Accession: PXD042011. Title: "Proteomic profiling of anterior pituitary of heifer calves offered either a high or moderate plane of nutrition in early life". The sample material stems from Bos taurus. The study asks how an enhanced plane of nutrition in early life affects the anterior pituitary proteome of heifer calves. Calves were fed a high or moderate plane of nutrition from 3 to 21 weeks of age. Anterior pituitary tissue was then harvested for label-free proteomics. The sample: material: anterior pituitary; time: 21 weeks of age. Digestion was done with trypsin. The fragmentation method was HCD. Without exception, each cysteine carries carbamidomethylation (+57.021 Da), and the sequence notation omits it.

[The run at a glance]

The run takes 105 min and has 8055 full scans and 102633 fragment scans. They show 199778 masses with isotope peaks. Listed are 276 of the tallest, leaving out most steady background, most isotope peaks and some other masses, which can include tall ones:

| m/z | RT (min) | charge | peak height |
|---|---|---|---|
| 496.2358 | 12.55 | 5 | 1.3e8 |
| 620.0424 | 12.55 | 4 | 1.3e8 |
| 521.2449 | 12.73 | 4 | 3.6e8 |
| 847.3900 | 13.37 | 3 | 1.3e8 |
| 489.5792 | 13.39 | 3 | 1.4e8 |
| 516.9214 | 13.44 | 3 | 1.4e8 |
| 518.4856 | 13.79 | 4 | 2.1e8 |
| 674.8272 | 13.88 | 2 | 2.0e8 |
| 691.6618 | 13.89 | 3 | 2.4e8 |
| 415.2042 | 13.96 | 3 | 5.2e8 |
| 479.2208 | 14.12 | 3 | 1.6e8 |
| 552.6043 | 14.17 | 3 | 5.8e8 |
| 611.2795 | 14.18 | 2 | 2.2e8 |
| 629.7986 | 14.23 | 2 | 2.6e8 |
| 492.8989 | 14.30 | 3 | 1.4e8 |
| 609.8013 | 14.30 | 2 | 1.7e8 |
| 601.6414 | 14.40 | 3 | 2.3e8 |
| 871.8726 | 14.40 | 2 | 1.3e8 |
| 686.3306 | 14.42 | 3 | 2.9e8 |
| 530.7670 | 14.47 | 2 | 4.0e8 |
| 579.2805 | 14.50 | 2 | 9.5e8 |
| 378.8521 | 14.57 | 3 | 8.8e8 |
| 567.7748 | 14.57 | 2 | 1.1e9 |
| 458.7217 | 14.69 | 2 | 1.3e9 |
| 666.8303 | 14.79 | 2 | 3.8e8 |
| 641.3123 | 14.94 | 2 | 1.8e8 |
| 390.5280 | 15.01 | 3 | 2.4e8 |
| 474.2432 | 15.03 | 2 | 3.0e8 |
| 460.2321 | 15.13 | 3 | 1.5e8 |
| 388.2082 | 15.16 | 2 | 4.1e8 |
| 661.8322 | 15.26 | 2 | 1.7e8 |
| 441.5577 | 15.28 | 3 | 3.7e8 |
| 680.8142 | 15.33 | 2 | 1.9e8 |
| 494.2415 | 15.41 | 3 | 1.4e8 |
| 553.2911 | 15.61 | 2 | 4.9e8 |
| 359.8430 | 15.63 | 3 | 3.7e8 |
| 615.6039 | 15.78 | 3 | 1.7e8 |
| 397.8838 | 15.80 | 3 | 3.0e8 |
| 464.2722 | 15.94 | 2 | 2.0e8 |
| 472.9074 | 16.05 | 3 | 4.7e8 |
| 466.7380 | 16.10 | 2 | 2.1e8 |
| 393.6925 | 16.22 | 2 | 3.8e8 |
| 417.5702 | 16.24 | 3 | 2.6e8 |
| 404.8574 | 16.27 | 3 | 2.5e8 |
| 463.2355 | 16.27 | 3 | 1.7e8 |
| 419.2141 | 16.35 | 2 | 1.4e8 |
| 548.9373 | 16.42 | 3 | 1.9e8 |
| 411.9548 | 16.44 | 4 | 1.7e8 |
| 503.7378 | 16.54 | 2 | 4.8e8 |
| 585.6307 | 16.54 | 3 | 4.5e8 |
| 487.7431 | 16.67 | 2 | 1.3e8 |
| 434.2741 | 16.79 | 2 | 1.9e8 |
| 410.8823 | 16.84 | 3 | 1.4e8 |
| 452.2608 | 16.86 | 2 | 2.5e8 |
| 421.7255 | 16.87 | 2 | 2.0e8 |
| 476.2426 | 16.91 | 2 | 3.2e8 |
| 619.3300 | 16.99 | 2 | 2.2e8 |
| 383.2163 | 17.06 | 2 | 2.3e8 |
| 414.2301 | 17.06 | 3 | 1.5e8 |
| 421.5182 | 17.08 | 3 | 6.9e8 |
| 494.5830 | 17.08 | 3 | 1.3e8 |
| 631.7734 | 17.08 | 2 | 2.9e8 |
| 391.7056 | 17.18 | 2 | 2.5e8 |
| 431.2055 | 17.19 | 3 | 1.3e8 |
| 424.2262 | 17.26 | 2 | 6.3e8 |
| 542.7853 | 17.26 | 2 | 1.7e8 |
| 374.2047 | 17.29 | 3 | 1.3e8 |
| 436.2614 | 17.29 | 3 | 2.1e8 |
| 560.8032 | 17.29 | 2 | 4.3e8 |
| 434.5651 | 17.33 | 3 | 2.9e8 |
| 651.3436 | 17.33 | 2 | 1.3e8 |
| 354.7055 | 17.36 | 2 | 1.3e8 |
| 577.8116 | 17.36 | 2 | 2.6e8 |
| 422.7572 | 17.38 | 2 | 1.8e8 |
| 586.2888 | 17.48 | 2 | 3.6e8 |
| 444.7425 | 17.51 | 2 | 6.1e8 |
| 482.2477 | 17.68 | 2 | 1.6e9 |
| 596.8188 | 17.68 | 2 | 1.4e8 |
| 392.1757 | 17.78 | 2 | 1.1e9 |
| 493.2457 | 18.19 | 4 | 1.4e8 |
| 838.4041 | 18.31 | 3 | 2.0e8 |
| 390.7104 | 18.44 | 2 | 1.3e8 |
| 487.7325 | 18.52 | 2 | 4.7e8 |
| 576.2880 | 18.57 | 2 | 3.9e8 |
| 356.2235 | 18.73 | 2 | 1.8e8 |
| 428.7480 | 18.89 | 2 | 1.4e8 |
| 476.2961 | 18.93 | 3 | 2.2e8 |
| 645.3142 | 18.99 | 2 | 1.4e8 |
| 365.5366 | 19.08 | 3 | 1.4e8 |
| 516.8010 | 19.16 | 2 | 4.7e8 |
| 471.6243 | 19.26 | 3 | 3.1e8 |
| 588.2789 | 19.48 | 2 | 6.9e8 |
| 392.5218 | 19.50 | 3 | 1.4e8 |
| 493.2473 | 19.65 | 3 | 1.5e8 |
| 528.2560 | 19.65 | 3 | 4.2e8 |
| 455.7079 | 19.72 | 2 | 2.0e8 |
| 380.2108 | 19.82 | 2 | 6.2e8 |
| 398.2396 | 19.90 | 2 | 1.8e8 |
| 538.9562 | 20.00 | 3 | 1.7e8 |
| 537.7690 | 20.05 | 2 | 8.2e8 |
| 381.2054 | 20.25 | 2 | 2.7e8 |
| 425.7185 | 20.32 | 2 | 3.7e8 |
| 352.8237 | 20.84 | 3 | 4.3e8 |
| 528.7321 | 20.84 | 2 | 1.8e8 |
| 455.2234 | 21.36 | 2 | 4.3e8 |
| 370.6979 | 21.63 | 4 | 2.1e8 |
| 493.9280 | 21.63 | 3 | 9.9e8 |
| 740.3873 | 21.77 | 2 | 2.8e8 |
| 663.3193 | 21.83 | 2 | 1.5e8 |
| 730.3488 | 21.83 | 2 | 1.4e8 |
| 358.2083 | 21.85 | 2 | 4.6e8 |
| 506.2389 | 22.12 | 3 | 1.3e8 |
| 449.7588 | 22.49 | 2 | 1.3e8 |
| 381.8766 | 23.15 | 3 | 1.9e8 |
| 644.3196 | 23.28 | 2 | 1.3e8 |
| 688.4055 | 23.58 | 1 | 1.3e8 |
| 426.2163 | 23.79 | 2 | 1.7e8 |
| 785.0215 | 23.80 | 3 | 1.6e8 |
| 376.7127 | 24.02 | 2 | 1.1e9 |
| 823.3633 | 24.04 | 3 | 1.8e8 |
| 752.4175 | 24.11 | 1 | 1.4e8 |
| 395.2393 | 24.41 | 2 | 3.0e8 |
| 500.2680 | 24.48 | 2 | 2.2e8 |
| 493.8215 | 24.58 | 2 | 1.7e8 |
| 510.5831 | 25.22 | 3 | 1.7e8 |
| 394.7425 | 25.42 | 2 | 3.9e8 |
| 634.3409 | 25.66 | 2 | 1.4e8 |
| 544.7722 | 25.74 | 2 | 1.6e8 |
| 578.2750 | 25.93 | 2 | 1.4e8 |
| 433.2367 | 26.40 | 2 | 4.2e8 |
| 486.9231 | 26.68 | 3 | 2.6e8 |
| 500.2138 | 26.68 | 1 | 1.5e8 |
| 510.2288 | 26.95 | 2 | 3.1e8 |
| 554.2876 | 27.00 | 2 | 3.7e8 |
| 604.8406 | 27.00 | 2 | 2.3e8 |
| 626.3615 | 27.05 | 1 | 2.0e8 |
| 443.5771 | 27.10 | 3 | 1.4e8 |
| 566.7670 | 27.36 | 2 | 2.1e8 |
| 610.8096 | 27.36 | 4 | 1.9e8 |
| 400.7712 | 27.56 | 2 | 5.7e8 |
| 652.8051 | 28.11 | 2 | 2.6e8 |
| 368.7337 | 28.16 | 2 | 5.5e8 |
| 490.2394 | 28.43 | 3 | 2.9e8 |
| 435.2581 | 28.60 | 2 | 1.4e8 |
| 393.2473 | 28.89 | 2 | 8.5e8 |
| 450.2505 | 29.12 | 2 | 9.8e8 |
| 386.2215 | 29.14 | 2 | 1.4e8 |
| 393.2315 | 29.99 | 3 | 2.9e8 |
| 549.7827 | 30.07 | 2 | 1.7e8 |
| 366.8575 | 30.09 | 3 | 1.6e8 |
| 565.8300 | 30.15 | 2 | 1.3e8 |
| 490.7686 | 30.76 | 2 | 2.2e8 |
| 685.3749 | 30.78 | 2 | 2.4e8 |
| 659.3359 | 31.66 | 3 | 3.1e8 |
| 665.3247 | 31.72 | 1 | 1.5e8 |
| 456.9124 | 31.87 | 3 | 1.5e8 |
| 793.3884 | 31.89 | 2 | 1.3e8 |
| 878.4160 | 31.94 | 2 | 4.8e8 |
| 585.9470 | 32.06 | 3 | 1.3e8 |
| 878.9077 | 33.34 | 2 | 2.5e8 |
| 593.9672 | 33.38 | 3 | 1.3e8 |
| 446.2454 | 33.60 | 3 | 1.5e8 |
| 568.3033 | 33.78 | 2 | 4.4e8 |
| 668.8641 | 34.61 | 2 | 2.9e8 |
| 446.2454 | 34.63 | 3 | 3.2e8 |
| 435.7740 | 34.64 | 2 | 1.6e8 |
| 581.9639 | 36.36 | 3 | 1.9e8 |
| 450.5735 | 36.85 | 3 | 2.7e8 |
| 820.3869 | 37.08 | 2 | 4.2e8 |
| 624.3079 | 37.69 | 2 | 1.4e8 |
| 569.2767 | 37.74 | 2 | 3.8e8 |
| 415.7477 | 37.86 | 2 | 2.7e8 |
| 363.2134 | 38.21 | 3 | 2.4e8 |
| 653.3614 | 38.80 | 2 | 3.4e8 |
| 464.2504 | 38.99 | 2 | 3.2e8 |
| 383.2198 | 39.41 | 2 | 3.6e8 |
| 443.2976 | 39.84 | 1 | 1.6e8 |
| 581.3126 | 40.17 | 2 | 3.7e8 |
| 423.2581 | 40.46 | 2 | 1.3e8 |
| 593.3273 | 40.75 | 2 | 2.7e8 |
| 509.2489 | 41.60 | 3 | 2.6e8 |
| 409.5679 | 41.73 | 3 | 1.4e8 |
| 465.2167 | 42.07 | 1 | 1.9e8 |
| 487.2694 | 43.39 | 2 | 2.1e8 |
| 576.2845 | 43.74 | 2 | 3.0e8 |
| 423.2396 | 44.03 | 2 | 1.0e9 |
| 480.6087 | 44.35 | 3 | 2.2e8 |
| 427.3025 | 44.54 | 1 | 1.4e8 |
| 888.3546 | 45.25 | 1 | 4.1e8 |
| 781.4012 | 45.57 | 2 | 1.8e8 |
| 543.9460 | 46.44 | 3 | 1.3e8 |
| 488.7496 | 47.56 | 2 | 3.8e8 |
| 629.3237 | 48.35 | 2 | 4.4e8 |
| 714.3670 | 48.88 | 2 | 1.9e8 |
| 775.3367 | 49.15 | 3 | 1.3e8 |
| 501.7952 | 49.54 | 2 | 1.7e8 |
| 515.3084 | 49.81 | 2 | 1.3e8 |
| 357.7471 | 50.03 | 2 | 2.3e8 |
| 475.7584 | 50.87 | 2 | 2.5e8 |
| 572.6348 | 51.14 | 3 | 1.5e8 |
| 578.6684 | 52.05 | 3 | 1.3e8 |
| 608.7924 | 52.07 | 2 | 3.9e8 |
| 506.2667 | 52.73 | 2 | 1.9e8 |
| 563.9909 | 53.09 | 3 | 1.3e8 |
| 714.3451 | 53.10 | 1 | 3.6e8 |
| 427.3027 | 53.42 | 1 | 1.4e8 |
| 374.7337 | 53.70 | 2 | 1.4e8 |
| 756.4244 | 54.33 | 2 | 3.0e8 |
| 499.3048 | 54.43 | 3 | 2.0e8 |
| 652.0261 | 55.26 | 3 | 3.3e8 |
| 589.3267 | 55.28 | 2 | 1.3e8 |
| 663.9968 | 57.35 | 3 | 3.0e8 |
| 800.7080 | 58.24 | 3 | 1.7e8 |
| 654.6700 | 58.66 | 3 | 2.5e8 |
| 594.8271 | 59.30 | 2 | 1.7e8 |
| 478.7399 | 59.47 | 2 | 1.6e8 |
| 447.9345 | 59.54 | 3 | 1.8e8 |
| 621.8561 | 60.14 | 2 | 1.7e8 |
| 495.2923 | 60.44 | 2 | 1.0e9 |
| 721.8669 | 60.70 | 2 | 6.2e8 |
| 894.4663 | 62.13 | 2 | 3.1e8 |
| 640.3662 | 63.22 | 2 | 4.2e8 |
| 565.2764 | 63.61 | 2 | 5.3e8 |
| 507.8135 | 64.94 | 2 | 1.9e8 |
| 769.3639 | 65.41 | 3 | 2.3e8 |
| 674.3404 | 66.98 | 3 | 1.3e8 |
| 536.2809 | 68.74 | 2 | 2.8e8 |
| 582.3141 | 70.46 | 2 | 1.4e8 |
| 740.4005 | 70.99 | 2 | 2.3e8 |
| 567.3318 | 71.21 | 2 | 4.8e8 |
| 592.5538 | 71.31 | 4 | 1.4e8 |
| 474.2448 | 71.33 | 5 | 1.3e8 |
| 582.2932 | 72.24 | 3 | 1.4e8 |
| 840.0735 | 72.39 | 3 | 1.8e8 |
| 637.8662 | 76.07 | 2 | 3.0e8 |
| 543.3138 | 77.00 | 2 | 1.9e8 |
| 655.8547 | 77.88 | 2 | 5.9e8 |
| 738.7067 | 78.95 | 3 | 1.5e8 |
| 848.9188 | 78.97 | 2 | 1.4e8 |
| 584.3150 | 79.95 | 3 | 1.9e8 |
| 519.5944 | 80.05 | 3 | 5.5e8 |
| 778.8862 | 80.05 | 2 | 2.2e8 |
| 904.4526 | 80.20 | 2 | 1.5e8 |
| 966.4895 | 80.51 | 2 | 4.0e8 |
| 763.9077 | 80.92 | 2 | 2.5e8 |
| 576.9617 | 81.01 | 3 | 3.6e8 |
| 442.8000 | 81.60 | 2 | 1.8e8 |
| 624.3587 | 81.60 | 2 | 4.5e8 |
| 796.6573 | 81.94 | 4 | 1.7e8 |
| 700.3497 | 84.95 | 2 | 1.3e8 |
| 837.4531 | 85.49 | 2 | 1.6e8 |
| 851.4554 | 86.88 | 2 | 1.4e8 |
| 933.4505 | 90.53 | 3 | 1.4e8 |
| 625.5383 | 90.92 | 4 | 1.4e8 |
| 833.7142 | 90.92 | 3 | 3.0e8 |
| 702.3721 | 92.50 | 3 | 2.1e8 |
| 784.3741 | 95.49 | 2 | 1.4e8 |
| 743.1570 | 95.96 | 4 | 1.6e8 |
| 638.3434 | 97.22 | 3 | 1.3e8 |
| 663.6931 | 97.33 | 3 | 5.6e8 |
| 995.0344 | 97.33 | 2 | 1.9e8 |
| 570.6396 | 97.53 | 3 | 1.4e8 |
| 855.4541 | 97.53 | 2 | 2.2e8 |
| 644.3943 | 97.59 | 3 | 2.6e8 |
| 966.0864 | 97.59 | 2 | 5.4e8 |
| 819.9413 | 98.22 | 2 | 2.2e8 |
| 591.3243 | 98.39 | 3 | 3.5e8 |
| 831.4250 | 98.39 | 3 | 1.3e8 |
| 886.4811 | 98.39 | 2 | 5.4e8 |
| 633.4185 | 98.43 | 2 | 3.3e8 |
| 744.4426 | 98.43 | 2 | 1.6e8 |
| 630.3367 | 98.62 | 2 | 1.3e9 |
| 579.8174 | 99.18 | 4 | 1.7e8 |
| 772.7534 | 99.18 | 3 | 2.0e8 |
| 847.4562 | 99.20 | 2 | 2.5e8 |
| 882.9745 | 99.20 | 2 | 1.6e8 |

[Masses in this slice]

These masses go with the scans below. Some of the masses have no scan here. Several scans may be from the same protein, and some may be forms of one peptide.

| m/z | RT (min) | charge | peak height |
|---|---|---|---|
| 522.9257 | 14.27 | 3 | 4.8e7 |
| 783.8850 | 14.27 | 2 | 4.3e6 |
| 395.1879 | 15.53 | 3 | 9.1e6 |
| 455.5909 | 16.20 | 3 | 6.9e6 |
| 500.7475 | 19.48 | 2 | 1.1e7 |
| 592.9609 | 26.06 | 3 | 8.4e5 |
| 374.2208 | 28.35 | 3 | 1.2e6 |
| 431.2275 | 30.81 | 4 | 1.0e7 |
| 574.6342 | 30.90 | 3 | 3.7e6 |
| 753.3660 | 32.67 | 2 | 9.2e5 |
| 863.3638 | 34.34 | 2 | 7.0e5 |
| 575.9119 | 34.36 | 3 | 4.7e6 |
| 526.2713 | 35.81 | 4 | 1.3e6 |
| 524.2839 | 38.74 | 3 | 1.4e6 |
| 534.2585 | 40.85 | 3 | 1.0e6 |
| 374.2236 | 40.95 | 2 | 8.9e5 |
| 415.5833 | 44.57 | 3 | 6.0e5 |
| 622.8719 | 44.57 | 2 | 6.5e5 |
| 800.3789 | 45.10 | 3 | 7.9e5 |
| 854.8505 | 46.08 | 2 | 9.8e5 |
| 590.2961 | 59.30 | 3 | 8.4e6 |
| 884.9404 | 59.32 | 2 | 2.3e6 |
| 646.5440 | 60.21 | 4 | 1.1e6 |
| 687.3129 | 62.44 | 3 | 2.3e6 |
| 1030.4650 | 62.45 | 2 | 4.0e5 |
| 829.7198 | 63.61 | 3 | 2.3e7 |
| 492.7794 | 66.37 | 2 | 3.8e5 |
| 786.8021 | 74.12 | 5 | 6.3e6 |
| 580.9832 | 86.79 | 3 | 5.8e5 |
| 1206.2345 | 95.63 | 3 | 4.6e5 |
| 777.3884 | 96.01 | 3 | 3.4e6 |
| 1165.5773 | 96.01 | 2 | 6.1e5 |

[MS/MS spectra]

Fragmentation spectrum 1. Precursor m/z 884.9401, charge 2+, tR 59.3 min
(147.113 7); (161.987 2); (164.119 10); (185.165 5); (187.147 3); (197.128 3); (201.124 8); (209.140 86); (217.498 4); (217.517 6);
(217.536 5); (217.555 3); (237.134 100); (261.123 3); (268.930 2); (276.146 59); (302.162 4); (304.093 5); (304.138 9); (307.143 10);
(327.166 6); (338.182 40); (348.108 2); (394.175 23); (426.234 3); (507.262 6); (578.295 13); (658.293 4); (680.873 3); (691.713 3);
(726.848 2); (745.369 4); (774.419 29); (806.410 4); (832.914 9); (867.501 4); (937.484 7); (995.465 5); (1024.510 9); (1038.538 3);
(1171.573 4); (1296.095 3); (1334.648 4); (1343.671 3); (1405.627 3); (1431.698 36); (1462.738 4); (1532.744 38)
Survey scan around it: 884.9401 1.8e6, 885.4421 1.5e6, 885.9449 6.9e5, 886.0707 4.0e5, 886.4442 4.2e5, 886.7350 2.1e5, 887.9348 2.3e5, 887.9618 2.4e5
First choice: HVTPYFSYPVAISCK, probability 99%
What each peak is:
* 147.113 = y1
* 197.128 = int(PV)
* 201.124 = int(VT)
* 209.140 = a2
* 237.134 = b2
* 261.123 = int(PY)
* 307.143 = y2
* 338.182 = b3
* 394.175 = y3
* 507.262 = y4
* 578.295 = y5
* 745.369 = b6
* 774.419 = y7
* 937.484 = y8
* 995.465 = b8
* 1024.510 = y9
* 1171.573 = y10
* 1334.648 = y11
* 1431.698 = y12
* 1462.738 = b13
* 1532.744 = y13

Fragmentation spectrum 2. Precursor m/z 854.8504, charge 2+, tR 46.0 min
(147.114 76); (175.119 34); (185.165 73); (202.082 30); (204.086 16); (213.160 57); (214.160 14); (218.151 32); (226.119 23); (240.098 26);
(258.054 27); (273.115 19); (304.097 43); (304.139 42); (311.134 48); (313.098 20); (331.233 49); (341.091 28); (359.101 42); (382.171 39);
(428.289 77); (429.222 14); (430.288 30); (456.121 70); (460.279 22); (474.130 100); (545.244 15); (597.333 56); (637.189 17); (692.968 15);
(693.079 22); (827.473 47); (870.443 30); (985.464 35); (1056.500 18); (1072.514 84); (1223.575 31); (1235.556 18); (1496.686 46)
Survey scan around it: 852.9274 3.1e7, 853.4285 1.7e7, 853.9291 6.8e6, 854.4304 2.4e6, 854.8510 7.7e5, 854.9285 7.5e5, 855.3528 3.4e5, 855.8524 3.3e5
First choice: CN[Ammonia-loss]TDYSDCIHEAIK, probability 75%
What each peak is:
* 147.114 = y1
* 258.054 = b2
* 331.233 = y3
* 341.091 = b3-H2O
* 359.101 = b3
* 456.121 = b4-H2O
* 460.279 = y4
* 474.130 = b4
* 597.333 = y5
* 637.189 = b5
* 870.443 = y7
* 985.464 = y8
* 1072.514 = y9
* 1235.556 = y10

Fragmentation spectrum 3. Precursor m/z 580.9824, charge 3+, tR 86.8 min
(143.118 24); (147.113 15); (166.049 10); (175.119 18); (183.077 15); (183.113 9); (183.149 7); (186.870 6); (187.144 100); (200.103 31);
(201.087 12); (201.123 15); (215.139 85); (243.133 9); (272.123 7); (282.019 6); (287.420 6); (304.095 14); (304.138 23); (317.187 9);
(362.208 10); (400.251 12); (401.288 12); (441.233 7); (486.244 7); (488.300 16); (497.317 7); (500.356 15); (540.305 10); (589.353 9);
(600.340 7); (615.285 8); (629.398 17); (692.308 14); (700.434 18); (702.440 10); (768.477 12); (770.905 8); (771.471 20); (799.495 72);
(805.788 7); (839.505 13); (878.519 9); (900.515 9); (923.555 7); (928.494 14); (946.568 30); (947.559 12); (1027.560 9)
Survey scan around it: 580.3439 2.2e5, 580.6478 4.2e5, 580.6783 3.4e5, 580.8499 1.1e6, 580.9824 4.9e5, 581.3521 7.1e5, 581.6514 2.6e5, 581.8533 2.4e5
First choice: AQIEASIVSLLEHSSR as its M+1 isotope, probability 90%
What each peak is:
* 175.119 = y1
* 183.077 = b2-NH3
* 200.103 = b2
* 486.244 = y4
* 615.285 = y5
* 928.494 = y8
* 1027.560 = y9

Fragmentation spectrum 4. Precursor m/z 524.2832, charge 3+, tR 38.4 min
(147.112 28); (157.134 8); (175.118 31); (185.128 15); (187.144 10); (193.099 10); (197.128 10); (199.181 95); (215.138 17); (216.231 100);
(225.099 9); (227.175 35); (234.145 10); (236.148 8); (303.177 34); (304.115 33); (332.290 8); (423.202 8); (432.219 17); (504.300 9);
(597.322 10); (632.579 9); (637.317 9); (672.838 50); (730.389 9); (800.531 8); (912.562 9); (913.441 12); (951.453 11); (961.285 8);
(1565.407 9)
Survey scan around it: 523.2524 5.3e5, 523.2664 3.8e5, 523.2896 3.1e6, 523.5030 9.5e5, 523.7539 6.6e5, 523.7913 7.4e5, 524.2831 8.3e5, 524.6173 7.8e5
First choice: ILAASFPARPDEQR, probability 90%
What each peak is:
* 157.134 = int(LA-CO)
* 175.118 = y1
* 185.128 = int(LA)
* 199.181 = a2
* 227.175 = b2
* 303.177 = y2
* 432.219 = y3
* 637.317 = y11²⁺
* 672.838 = y12²⁺
* 951.453 = y8-NH3

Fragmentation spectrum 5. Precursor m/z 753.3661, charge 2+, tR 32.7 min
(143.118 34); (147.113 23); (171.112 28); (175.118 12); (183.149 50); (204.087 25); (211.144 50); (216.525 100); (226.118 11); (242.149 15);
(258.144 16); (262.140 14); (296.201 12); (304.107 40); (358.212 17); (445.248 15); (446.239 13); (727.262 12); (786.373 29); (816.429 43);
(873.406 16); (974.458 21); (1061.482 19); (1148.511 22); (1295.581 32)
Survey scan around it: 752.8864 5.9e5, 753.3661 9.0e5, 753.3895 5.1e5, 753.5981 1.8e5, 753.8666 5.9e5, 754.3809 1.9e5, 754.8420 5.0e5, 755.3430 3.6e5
First choice: PLFSSTSPQDSSPR, probability 99%
What each peak is:
* 175.118 = y1
* 183.149 = a2
* 211.144 = b2
* 226.118 = int(PQ)
* 358.212 = b3
* 445.248 = b4
* 446.239 = y4
* 786.373 = y7
* 873.406 = y8
* 974.458 = y9
* 1061.482 = y10
* 1148.511 = y11
* 1295.581 = y12

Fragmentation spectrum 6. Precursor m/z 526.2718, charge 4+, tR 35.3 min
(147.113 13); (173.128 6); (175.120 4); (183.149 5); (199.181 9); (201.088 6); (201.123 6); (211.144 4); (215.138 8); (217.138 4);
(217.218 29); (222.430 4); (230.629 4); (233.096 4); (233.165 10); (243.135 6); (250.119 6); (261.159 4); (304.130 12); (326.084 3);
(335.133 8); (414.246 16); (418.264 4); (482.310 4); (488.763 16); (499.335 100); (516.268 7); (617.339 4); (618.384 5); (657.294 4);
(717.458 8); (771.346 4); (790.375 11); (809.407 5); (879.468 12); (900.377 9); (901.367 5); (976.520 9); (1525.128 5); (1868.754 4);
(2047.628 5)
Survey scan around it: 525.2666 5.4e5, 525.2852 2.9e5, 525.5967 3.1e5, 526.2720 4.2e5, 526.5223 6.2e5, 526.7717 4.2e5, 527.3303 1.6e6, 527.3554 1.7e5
First choice: AGNREENEILPPDHLNGVK, probability 90%
What each peak is:
* 147.113 = y1
* 488.763 = y9²⁺
* 657.294 = b6
* 879.468 = y8
* 900.377 = b8
* 976.520 = y9

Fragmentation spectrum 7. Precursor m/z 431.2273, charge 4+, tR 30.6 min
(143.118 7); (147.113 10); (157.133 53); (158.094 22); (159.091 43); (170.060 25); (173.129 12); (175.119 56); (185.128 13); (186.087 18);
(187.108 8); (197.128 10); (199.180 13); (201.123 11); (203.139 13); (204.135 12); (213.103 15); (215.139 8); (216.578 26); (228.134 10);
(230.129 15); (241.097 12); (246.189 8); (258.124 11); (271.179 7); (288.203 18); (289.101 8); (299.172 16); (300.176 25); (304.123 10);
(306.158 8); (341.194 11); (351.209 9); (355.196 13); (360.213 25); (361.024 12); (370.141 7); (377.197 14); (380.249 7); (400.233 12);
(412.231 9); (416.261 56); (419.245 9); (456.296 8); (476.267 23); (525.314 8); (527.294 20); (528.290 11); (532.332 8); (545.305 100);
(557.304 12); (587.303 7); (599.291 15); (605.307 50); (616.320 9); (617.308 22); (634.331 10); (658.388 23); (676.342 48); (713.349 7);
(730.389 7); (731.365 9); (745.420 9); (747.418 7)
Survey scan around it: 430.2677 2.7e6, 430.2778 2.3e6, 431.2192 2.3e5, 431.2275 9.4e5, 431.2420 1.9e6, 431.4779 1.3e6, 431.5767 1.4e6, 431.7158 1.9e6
First choice: ALLNNSHFYHLAHGK, probability 90%
What each peak is:
* 147.113 = y1
* 157.133 = a2
* 185.128 = b2
* 187.108 = y2-NH3
* 204.135 = y2
* 341.194 = y3
* 412.231 = y4
* 525.314 = y5
* 599.291 = b10²⁺
Probably co-isolated: KRDFSLEQLR (3+, m/z 431.24): y1 175.119, y2 288.203, b3 400.233, y3 416.261, y4 545.305, b5 634.331, y5 658.388, y6 745.420, b6 747.418

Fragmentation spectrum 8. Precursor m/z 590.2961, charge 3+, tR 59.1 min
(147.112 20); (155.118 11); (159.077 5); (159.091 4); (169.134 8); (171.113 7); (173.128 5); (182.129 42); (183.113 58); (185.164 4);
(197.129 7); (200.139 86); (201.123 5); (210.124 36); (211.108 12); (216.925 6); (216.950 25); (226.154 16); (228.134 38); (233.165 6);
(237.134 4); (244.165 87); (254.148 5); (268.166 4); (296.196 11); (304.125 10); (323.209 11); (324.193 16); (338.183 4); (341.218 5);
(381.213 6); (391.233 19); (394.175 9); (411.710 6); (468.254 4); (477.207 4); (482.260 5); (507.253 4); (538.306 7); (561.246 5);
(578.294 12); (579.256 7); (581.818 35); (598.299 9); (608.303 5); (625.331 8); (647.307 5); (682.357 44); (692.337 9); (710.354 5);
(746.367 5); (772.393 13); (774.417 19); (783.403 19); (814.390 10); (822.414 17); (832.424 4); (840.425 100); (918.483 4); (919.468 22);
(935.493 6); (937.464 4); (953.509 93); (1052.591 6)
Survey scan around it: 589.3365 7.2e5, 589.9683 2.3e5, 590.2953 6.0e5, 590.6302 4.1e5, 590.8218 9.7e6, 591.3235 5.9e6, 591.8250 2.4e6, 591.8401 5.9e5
Same neutral mass as scan 1, in a different charge state and at about the same time. The peaks in common include scan 1's b2, b3, y1, y3, y4, y5 and y7.
First choice: HVTPYFSYPVAISCK, probability 90%
What each peak is:
* 147.112 = y1
* 237.134 = b2
* 338.183 = b3
* 394.175 = y3
* 507.253 = y4
* 578.294 = y5
* 598.299 = b5
* 774.417 = y7
* 814.390 = b7-H2O
* 919.468 = y8-H2O

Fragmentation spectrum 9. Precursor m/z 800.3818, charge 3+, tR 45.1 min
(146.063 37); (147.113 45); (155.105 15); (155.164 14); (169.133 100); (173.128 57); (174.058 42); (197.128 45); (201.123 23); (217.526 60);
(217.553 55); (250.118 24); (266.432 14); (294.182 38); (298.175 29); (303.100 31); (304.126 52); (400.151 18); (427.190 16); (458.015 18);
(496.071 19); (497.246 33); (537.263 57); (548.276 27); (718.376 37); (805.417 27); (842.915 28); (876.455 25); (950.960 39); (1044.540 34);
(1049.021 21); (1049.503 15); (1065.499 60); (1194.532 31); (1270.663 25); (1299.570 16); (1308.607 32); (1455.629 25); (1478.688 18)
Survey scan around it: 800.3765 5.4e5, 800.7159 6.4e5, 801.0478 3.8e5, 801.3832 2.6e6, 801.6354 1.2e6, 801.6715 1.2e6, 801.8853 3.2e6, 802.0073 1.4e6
First choice: [Acetyl]-MEPVTDSGDRPGAPAASGLSASQR, probability 90%
What each peak is:
* 146.063 = a1
* 174.058 = b1
* 298.175 = int(PVT)
* 303.100 = b2
* 400.151 = b3
* 548.276 = y5
* 718.376 = y7
* 805.417 = y8
* 842.915 = y18²⁺
* 876.455 = y9
* 950.960 = y20²⁺
* 1044.540 = y11
* 1049.021 = y22²⁺

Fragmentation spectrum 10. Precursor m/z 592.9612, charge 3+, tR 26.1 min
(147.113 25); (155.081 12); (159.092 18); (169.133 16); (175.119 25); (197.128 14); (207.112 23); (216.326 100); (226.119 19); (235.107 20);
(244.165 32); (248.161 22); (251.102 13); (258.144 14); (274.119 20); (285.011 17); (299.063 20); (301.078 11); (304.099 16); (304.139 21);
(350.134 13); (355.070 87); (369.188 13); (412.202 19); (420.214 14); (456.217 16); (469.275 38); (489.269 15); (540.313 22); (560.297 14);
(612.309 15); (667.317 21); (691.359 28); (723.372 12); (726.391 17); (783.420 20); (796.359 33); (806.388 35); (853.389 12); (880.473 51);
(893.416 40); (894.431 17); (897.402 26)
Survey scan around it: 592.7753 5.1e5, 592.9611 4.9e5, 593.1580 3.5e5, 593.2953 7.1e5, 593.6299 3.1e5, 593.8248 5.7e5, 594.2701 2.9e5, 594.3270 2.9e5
First choice: RPDSPNETPGWAPQPK, probability 99%
What each peak is:
* 147.113 = y1
* 159.092 = imm W
* 244.165 = y2
* 369.188 = b3
* 456.217 = b4
* 469.275 = y4
* 540.313 = y5
* 667.317 = b6
* 726.391 = y6
* 783.420 = y7
* 796.359 = b7
* 880.473 = y8
* 897.402 = b8

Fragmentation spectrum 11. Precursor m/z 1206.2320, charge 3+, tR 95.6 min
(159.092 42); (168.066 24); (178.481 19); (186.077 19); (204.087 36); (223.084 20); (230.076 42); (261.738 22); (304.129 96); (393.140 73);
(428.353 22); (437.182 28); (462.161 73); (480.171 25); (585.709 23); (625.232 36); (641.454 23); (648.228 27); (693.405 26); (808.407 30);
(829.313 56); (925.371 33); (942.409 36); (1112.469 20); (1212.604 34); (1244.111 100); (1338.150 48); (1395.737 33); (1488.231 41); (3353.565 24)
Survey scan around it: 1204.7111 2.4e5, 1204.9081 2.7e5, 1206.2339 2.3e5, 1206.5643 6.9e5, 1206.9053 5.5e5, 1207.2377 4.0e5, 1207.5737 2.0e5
First choice: unassigned

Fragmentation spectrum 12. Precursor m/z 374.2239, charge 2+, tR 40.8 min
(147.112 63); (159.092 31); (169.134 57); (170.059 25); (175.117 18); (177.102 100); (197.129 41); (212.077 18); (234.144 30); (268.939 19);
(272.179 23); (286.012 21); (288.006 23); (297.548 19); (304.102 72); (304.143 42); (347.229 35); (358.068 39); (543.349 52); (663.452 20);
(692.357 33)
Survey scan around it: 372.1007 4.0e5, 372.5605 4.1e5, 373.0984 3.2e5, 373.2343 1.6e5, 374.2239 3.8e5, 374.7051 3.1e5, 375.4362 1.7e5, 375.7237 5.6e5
First choice: GFPVLSK, probability 75%
What each peak is:
* 147.112 = y1
* 177.102 = a2
* 234.144 = y2
* 272.179 = y5²⁺
* 347.229 = y3
* 543.349 = y5

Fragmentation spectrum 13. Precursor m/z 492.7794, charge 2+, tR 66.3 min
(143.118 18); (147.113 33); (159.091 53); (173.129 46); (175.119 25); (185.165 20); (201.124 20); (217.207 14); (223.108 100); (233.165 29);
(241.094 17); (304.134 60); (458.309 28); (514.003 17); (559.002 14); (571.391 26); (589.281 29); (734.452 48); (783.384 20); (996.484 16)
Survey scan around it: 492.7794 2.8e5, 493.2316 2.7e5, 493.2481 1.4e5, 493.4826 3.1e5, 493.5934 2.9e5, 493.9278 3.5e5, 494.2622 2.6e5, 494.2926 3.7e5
First choice: SYYLGLLR, probability 98%
What each peak is:
* 175.119 = y1
* 223.108 = a2
* 458.309 = y4
* 571.391 = y5
* 734.452 = y6

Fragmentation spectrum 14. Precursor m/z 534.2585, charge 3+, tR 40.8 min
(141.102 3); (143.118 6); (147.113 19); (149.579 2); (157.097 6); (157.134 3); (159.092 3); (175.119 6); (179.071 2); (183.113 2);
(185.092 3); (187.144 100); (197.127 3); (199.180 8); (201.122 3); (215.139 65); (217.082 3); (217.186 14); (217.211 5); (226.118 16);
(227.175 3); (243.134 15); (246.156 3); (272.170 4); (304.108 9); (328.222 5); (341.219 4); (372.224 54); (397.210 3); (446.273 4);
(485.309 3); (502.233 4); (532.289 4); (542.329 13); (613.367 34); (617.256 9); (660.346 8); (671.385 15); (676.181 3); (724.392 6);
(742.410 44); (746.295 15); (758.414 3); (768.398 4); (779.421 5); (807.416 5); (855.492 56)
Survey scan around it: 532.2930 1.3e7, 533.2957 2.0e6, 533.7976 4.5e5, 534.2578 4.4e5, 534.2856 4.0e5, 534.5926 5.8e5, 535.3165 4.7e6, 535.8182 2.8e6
First choice: DERSEEPSPQWLK, probability 90%
What each peak is:
* 147.113 = y1
* 159.092 = imm W
* 217.082 = a2
* 446.273 = y3
* 617.256 = b5
* 671.385 = y5
* 746.295 = b6
* 758.414 = y6

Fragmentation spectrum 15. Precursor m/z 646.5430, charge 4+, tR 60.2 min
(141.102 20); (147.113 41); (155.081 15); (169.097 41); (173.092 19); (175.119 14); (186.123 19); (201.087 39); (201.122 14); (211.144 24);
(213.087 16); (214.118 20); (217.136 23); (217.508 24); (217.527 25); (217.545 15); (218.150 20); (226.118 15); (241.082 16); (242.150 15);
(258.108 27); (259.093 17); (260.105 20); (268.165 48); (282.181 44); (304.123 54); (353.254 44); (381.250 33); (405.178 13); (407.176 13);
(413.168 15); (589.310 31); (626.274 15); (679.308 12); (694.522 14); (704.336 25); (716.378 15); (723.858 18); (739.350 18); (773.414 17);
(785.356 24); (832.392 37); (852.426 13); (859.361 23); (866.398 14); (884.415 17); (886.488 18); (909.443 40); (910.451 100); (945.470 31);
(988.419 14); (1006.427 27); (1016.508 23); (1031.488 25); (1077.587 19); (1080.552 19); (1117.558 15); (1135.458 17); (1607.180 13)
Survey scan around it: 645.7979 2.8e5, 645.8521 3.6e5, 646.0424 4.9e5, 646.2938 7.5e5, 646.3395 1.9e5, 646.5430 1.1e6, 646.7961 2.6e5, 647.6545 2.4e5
First choice: FGDVHTDSFEAEETAIQDHSAFK as its M+2 isotope, probability 90%
What each peak is:
* 147.113 = y1
* 589.310 = y5
* 704.336 = y6
* 723.858 = y13²⁺
* 832.392 = y7
* 859.361 = b8
* 945.470 = y8
* 988.419 = b9-H2O
* 1006.427 = b9
* 1016.508 = y9
* 1117.558 = y10
* 1135.458 = b10

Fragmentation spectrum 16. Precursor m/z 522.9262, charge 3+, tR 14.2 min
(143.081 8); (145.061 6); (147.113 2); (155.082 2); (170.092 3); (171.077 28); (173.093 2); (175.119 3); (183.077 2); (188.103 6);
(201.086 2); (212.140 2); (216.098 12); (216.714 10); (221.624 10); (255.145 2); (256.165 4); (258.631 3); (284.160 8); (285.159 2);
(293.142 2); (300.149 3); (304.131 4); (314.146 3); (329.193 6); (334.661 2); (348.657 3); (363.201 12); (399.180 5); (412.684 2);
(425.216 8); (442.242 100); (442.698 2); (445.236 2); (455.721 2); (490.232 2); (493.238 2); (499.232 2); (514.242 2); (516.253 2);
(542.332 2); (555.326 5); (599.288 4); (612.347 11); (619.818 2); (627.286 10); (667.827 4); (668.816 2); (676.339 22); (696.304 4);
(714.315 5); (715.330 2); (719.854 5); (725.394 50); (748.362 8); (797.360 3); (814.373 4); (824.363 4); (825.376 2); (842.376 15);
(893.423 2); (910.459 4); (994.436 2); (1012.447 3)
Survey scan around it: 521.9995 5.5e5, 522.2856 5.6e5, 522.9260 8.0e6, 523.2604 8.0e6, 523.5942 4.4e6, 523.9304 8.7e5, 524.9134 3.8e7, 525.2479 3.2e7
First choice: AGSP[Oxidation]GRDGQP[Oxidation]GLP[Oxidation]GPR, probability 90%
What each peak is:
* 143.081 = int(P[Oxidation]G-CO)
* 145.061 = int(GS)
* 155.082 = int(GP)
* 171.077 = int(P[Oxidation]G)
* 173.093 = int(SP[Oxidation]-CO)
* 175.119 = y1
* 183.077 = int(SP[Oxidation]-H2O)
* 188.103 = a3
* 201.086 = int(SP[Oxidation])
* 216.098 = b3
* 221.624 = y4²⁺
* 255.145 = y2-NH3
* 284.160 = int(P[Oxidation]GL)
* 329.193 = y3
* 348.657 = b8-H2O²⁺
* 363.201 = y7²⁺
* 412.684 = b9-H2O²⁺
* 425.216 = y4-NH3
* 442.242 = y4
* 555.326 = y5
* 612.347 = y6
* 619.818 = y12²⁺
* 627.286 = int(P[Oxidation]GRDGQ)
* 667.827 = y13-NH3²⁺
* 676.339 = y13²⁺
* 696.304 = b8-H2O
* 714.315 = b8
* 719.854 = y14²⁺
* 725.394 = y7
* 748.362 = y15²⁺
* 824.363 = b9-H2O
* 842.376 = b9
* 994.436 = b11-H2O
* 1012.447 = b11

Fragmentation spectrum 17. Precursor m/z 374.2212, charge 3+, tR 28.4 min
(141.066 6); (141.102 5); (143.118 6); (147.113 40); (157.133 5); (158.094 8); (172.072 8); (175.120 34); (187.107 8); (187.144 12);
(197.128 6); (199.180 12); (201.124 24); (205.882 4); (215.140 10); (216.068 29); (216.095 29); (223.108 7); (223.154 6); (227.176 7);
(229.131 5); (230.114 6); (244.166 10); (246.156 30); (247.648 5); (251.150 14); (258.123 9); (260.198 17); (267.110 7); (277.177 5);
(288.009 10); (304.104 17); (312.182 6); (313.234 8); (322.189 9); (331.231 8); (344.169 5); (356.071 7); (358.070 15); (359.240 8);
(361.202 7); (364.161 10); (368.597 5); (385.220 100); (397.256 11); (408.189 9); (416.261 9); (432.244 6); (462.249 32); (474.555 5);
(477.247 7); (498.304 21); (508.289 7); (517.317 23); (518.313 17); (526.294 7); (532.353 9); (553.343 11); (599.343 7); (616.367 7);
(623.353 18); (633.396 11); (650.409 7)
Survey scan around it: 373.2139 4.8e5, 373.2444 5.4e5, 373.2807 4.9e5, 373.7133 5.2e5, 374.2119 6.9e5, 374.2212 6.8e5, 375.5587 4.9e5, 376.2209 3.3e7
First choice: RLDLPEHLK, probability 99%
What each peak is:
* 147.113 = y1
* 260.198 = y2
* 312.182 = y5²⁺
* 322.189 = y8³⁺
* 364.161 = int(PEH)
* 385.220 = b3
* 397.256 = y3
* 477.247 = int(LPEH)
* 498.304 = b4
* 508.289 = y4-H2O
* 526.294 = y4
* 623.353 = y5

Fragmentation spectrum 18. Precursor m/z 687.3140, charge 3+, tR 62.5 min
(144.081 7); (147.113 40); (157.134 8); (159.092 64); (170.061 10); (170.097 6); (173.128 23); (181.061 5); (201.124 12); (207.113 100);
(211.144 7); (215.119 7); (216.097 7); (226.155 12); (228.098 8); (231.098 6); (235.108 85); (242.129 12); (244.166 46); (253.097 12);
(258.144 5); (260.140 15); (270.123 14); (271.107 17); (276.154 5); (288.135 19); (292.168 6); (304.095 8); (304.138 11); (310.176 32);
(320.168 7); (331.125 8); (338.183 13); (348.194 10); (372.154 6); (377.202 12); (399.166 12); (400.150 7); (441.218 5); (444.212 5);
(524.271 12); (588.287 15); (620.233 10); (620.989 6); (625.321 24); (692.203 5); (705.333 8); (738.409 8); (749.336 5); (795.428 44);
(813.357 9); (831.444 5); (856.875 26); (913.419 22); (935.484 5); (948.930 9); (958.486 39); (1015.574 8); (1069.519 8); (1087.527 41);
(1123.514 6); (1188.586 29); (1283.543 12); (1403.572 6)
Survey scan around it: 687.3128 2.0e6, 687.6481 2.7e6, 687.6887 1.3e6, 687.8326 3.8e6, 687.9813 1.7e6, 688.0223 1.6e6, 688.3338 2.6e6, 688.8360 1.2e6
First choice: YALSQDVCTYRDFMYK, probability 99%
What each peak is:
* 147.113 = y1
* 207.113 = a2
* 235.108 = b2
* 292.168 = y2-H2O
* 310.176 = y2
* 331.125 = int(SQD)
* 348.194 = b3
* 441.218 = y3
* 444.212 = int(LSQD)
* 588.287 = y4
* 749.336 = y11²⁺
* 813.357 = y12²⁺
* 856.875 = y13²⁺
* 913.419 = y14²⁺
* 948.930 = y15²⁺
* 1123.514 = y8
* 1283.543 = y9
Probably co-isolated: WTEYGLTFTEK (2+, m/z 687.83): y2 276.154, b2 288.135, y3 377.202, y4 524.271, y5 625.321, y6 738.409, y7 795.428, y8 958.486, y9 1087.527, y10 1188.586

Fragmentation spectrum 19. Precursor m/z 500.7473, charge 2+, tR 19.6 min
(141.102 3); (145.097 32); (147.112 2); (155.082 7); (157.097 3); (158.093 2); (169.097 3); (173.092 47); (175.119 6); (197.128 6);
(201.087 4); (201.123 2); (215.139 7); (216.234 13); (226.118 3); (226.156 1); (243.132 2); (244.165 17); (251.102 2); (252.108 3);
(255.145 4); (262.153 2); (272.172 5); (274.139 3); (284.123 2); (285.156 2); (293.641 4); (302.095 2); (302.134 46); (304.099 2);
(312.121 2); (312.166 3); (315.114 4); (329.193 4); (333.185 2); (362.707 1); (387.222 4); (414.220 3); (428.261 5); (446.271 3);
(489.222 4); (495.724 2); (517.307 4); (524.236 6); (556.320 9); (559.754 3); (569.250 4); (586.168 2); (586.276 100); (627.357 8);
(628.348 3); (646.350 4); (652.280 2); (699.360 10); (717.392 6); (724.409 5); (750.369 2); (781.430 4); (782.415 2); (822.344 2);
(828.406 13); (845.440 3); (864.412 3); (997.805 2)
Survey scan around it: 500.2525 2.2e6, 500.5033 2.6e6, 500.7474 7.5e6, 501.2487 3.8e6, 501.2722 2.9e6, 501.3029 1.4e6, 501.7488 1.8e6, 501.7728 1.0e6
First choice: TAEIPGCPR, probability 98%
What each peak is:
* 145.097 = a2
* 155.082 = b2-H2O
* 158.093 = y1-NH3
* 173.092 = b2
* 175.119 = y1
* 201.087 = int(AE)
* 215.139 = int(EI-CO)
* 243.132 = int(EI)
* 255.145 = y2-NH3
* 272.172 = y2
* 274.139 = a3
* 284.123 = b3-H2O
* 293.641 = y5²⁺
* 302.134 = b3
* 315.114 = int(PGC)
* 489.222 = y4
* 569.250 = y5-NH3
* 586.276 = y5
* 699.360 = y6
* 828.406 = y7

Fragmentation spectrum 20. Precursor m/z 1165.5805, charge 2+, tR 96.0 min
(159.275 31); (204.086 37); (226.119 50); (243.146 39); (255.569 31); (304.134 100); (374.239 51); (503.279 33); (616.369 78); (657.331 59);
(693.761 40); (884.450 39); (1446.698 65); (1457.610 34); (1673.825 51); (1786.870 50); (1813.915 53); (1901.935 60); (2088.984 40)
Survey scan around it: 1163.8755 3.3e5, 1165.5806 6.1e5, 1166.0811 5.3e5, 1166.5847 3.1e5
First choice: NKWDLNIDEETQEVLENLK, probability 90%
What each peak is:
* 226.119 = b2-NH3
* 243.146 = b2
* 374.239 = y3
* 503.279 = y4
* 616.369 = y5
* 657.331 = b5
* 884.450 = b7
* 1446.698 = y12
* 1673.825 = y14
* 1901.935 = y16

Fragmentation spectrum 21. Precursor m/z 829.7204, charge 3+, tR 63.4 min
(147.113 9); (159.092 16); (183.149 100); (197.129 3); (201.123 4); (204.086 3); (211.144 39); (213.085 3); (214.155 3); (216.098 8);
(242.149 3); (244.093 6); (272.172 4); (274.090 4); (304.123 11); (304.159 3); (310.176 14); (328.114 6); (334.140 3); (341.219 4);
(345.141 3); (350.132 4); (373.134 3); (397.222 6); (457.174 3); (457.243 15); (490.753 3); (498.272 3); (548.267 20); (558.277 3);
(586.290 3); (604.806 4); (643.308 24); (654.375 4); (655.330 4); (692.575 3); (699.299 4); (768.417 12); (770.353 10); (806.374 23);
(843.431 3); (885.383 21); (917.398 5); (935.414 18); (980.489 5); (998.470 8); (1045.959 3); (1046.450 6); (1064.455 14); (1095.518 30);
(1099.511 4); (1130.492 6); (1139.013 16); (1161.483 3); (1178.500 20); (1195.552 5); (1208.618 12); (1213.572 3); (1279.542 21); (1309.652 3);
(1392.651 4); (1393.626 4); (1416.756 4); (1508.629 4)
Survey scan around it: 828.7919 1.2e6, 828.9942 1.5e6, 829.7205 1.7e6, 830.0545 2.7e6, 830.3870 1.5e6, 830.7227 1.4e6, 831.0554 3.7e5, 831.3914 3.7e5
First choice: none found

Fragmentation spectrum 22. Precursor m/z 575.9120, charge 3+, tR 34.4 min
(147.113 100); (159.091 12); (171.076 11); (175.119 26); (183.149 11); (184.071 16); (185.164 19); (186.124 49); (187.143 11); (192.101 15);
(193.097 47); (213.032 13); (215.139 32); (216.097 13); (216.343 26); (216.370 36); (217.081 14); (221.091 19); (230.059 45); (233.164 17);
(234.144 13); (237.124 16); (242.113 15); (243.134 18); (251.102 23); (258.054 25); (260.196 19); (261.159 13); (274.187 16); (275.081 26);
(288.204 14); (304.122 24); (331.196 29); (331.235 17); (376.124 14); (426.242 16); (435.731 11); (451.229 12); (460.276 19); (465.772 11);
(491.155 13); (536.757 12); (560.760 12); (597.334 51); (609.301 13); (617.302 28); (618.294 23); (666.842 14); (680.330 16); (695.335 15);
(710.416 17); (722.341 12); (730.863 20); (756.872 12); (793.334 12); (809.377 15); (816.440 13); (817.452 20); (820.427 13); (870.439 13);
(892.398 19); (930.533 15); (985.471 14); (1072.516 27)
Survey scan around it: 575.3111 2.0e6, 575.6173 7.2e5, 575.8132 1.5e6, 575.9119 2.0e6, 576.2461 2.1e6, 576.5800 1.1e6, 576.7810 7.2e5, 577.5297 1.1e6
First choice: CNTDYSDCIHEAIK, probability 99%
What each peak is:
* 147.113 = y1
* 258.054 = b2-NH3
* 260.196 = y2
* 275.081 = b2
* 331.235 = y3
* 376.124 = b3
* 435.731 = y7²⁺
* 451.229 = int(IHEA)
* 460.276 = y4
* 491.155 = b4
* 536.757 = y9²⁺
* 597.334 = y5
* 618.294 = y10²⁺
* 710.416 = y6
* 870.439 = y7
* 985.471 = y8
* 1072.516 = y9

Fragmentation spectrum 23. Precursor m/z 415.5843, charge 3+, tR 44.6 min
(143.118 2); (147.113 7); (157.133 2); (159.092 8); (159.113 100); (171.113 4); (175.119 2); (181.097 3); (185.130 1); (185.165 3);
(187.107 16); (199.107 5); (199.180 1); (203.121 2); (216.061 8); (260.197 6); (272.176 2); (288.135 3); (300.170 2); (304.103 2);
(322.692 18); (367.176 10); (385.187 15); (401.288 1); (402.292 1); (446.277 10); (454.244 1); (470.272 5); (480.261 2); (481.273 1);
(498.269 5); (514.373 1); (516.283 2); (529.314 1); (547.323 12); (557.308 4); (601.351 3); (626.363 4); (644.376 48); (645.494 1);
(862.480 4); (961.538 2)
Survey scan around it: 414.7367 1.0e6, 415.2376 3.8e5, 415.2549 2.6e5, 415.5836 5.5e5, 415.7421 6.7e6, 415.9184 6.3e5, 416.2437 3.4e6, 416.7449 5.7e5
First choice: VAIVGYLRPEK, probability 90%
What each peak is:
* 143.118 = a2
* 147.113 = y1
* 171.113 = b2
* 187.107 = y3²⁺
* 481.273 = y8²⁺
* 529.314 = y4
* 862.480 = y7
* 961.538 = y8

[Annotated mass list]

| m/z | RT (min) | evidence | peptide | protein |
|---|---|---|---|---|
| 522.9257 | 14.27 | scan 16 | AGSP[Oxidation]GRDGQP[Oxidation]GLP[Oxidation]GPR | COL4A1 |
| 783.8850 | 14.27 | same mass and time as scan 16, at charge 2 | AGSP[Oxidation]GRDGQP[Oxidation]GLP[Oxidation]GPR | COL4A1 |
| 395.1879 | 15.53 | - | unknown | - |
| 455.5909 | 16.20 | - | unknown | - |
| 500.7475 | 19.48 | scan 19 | TAEIPGCPR | TSHB |
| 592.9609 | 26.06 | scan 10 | RPDSPNETPGWAPQPK | KIAA1671 (E1BC55) |
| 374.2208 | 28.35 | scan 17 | RLDLPEHLK | RFK |
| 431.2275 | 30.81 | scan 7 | ALLNNSHFYHLAHGK | DLD |
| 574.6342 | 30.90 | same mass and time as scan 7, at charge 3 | ALLNNSHFYHLAHGK | DLD |
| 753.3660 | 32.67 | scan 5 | PLFSSTSPQDSSPR | NFIB |
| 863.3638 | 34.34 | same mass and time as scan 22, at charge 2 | CNTDYSDCIHEAIK | TSHB |
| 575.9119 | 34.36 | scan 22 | CNTDYSDCIHEAIK | TSHB |
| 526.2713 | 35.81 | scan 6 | AGNREENEILPPDHLNGVK | SDF4 |
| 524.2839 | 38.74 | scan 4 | ILAASFPARPDEQR | TNS2 |
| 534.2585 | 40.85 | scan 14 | DERSEEPSPQWLK | KIAA1671 (E1BC55) |
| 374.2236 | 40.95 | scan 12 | GFPVLSK (uncertain) | PRMT5, if the peptide is right |
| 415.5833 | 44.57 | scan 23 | VAIVGYLRPEK | RFK |
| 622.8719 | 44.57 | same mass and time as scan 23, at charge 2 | VAIVGYLRPEK | RFK |
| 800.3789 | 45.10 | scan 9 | [Acetyl]-MEPVTDSGDRPGAPAASGLSASQR | CAMLG |
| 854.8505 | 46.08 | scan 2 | CN[Ammonia-loss]TDYSDCIHEAIK (uncertain) | TSHB, if the peptide is right |
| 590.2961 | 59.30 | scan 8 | HVTPYFSYPVAISCK | TSHB |
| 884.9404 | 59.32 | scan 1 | HVTPYFSYPVAISCK | TSHB |
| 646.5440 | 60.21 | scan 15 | FGDVHTDSFEAEETAIQDHSAFK as its M+2 isotope | DMXL2 |
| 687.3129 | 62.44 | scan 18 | YALSQDVCTYRDFMYK | TSHB |
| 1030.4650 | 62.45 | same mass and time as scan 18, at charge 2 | YALSQDVCTYRDFMYK | TSHB |
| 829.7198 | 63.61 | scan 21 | unknown | - |
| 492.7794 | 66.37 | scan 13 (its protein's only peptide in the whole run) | SYYLGLLR | IFT74 (rests on one peptide) |
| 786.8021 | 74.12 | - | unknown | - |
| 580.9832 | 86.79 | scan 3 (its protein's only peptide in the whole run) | AQIEASIVSLLEHSSR as its M+1 isotope | IFT74 (rests on one peptide) |
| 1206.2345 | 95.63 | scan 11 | unknown | - |
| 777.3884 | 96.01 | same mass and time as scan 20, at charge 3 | NKWDLNIDEETQEVLENLK | SDF4 |
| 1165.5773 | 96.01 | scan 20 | NKWDLNIDEETQEVLENLK | SDF4 |

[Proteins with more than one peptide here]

- Scans 1, 8, 18, 19 and 22: 4 peptides of Thyrotropin subunit beta (TSHB, P01223). These scans cover residues 65-104 and 108-121 of its 138 residues. Scan 2 may belong here too.
- Scans 3 and 13: 2 peptides of Intraflagellar transport 74 (IFT74, A0AAA9TKX2). These scans cover residues 95-102 and 447-462 of its 660 residues.
- Scans 6 and 20: 2 peptides of 45 kDa calcium-binding protein (SDF4, Q3ZBZ1). These scans cover residues 41-59 and 176-194 of its 355 residues.
- Scans 10 and 14: 2 peptides of KIAA1671 (KIAA1671, E1BC55). These scans cover residues 1735-1750 and 1773-1785 of its 1800 residues.
- Scans 17 and 23: 2 peptides of Riboflavin kinase (RFK, F6R223). These scans cover residues 282-292 and 314-322 of its 340 residues.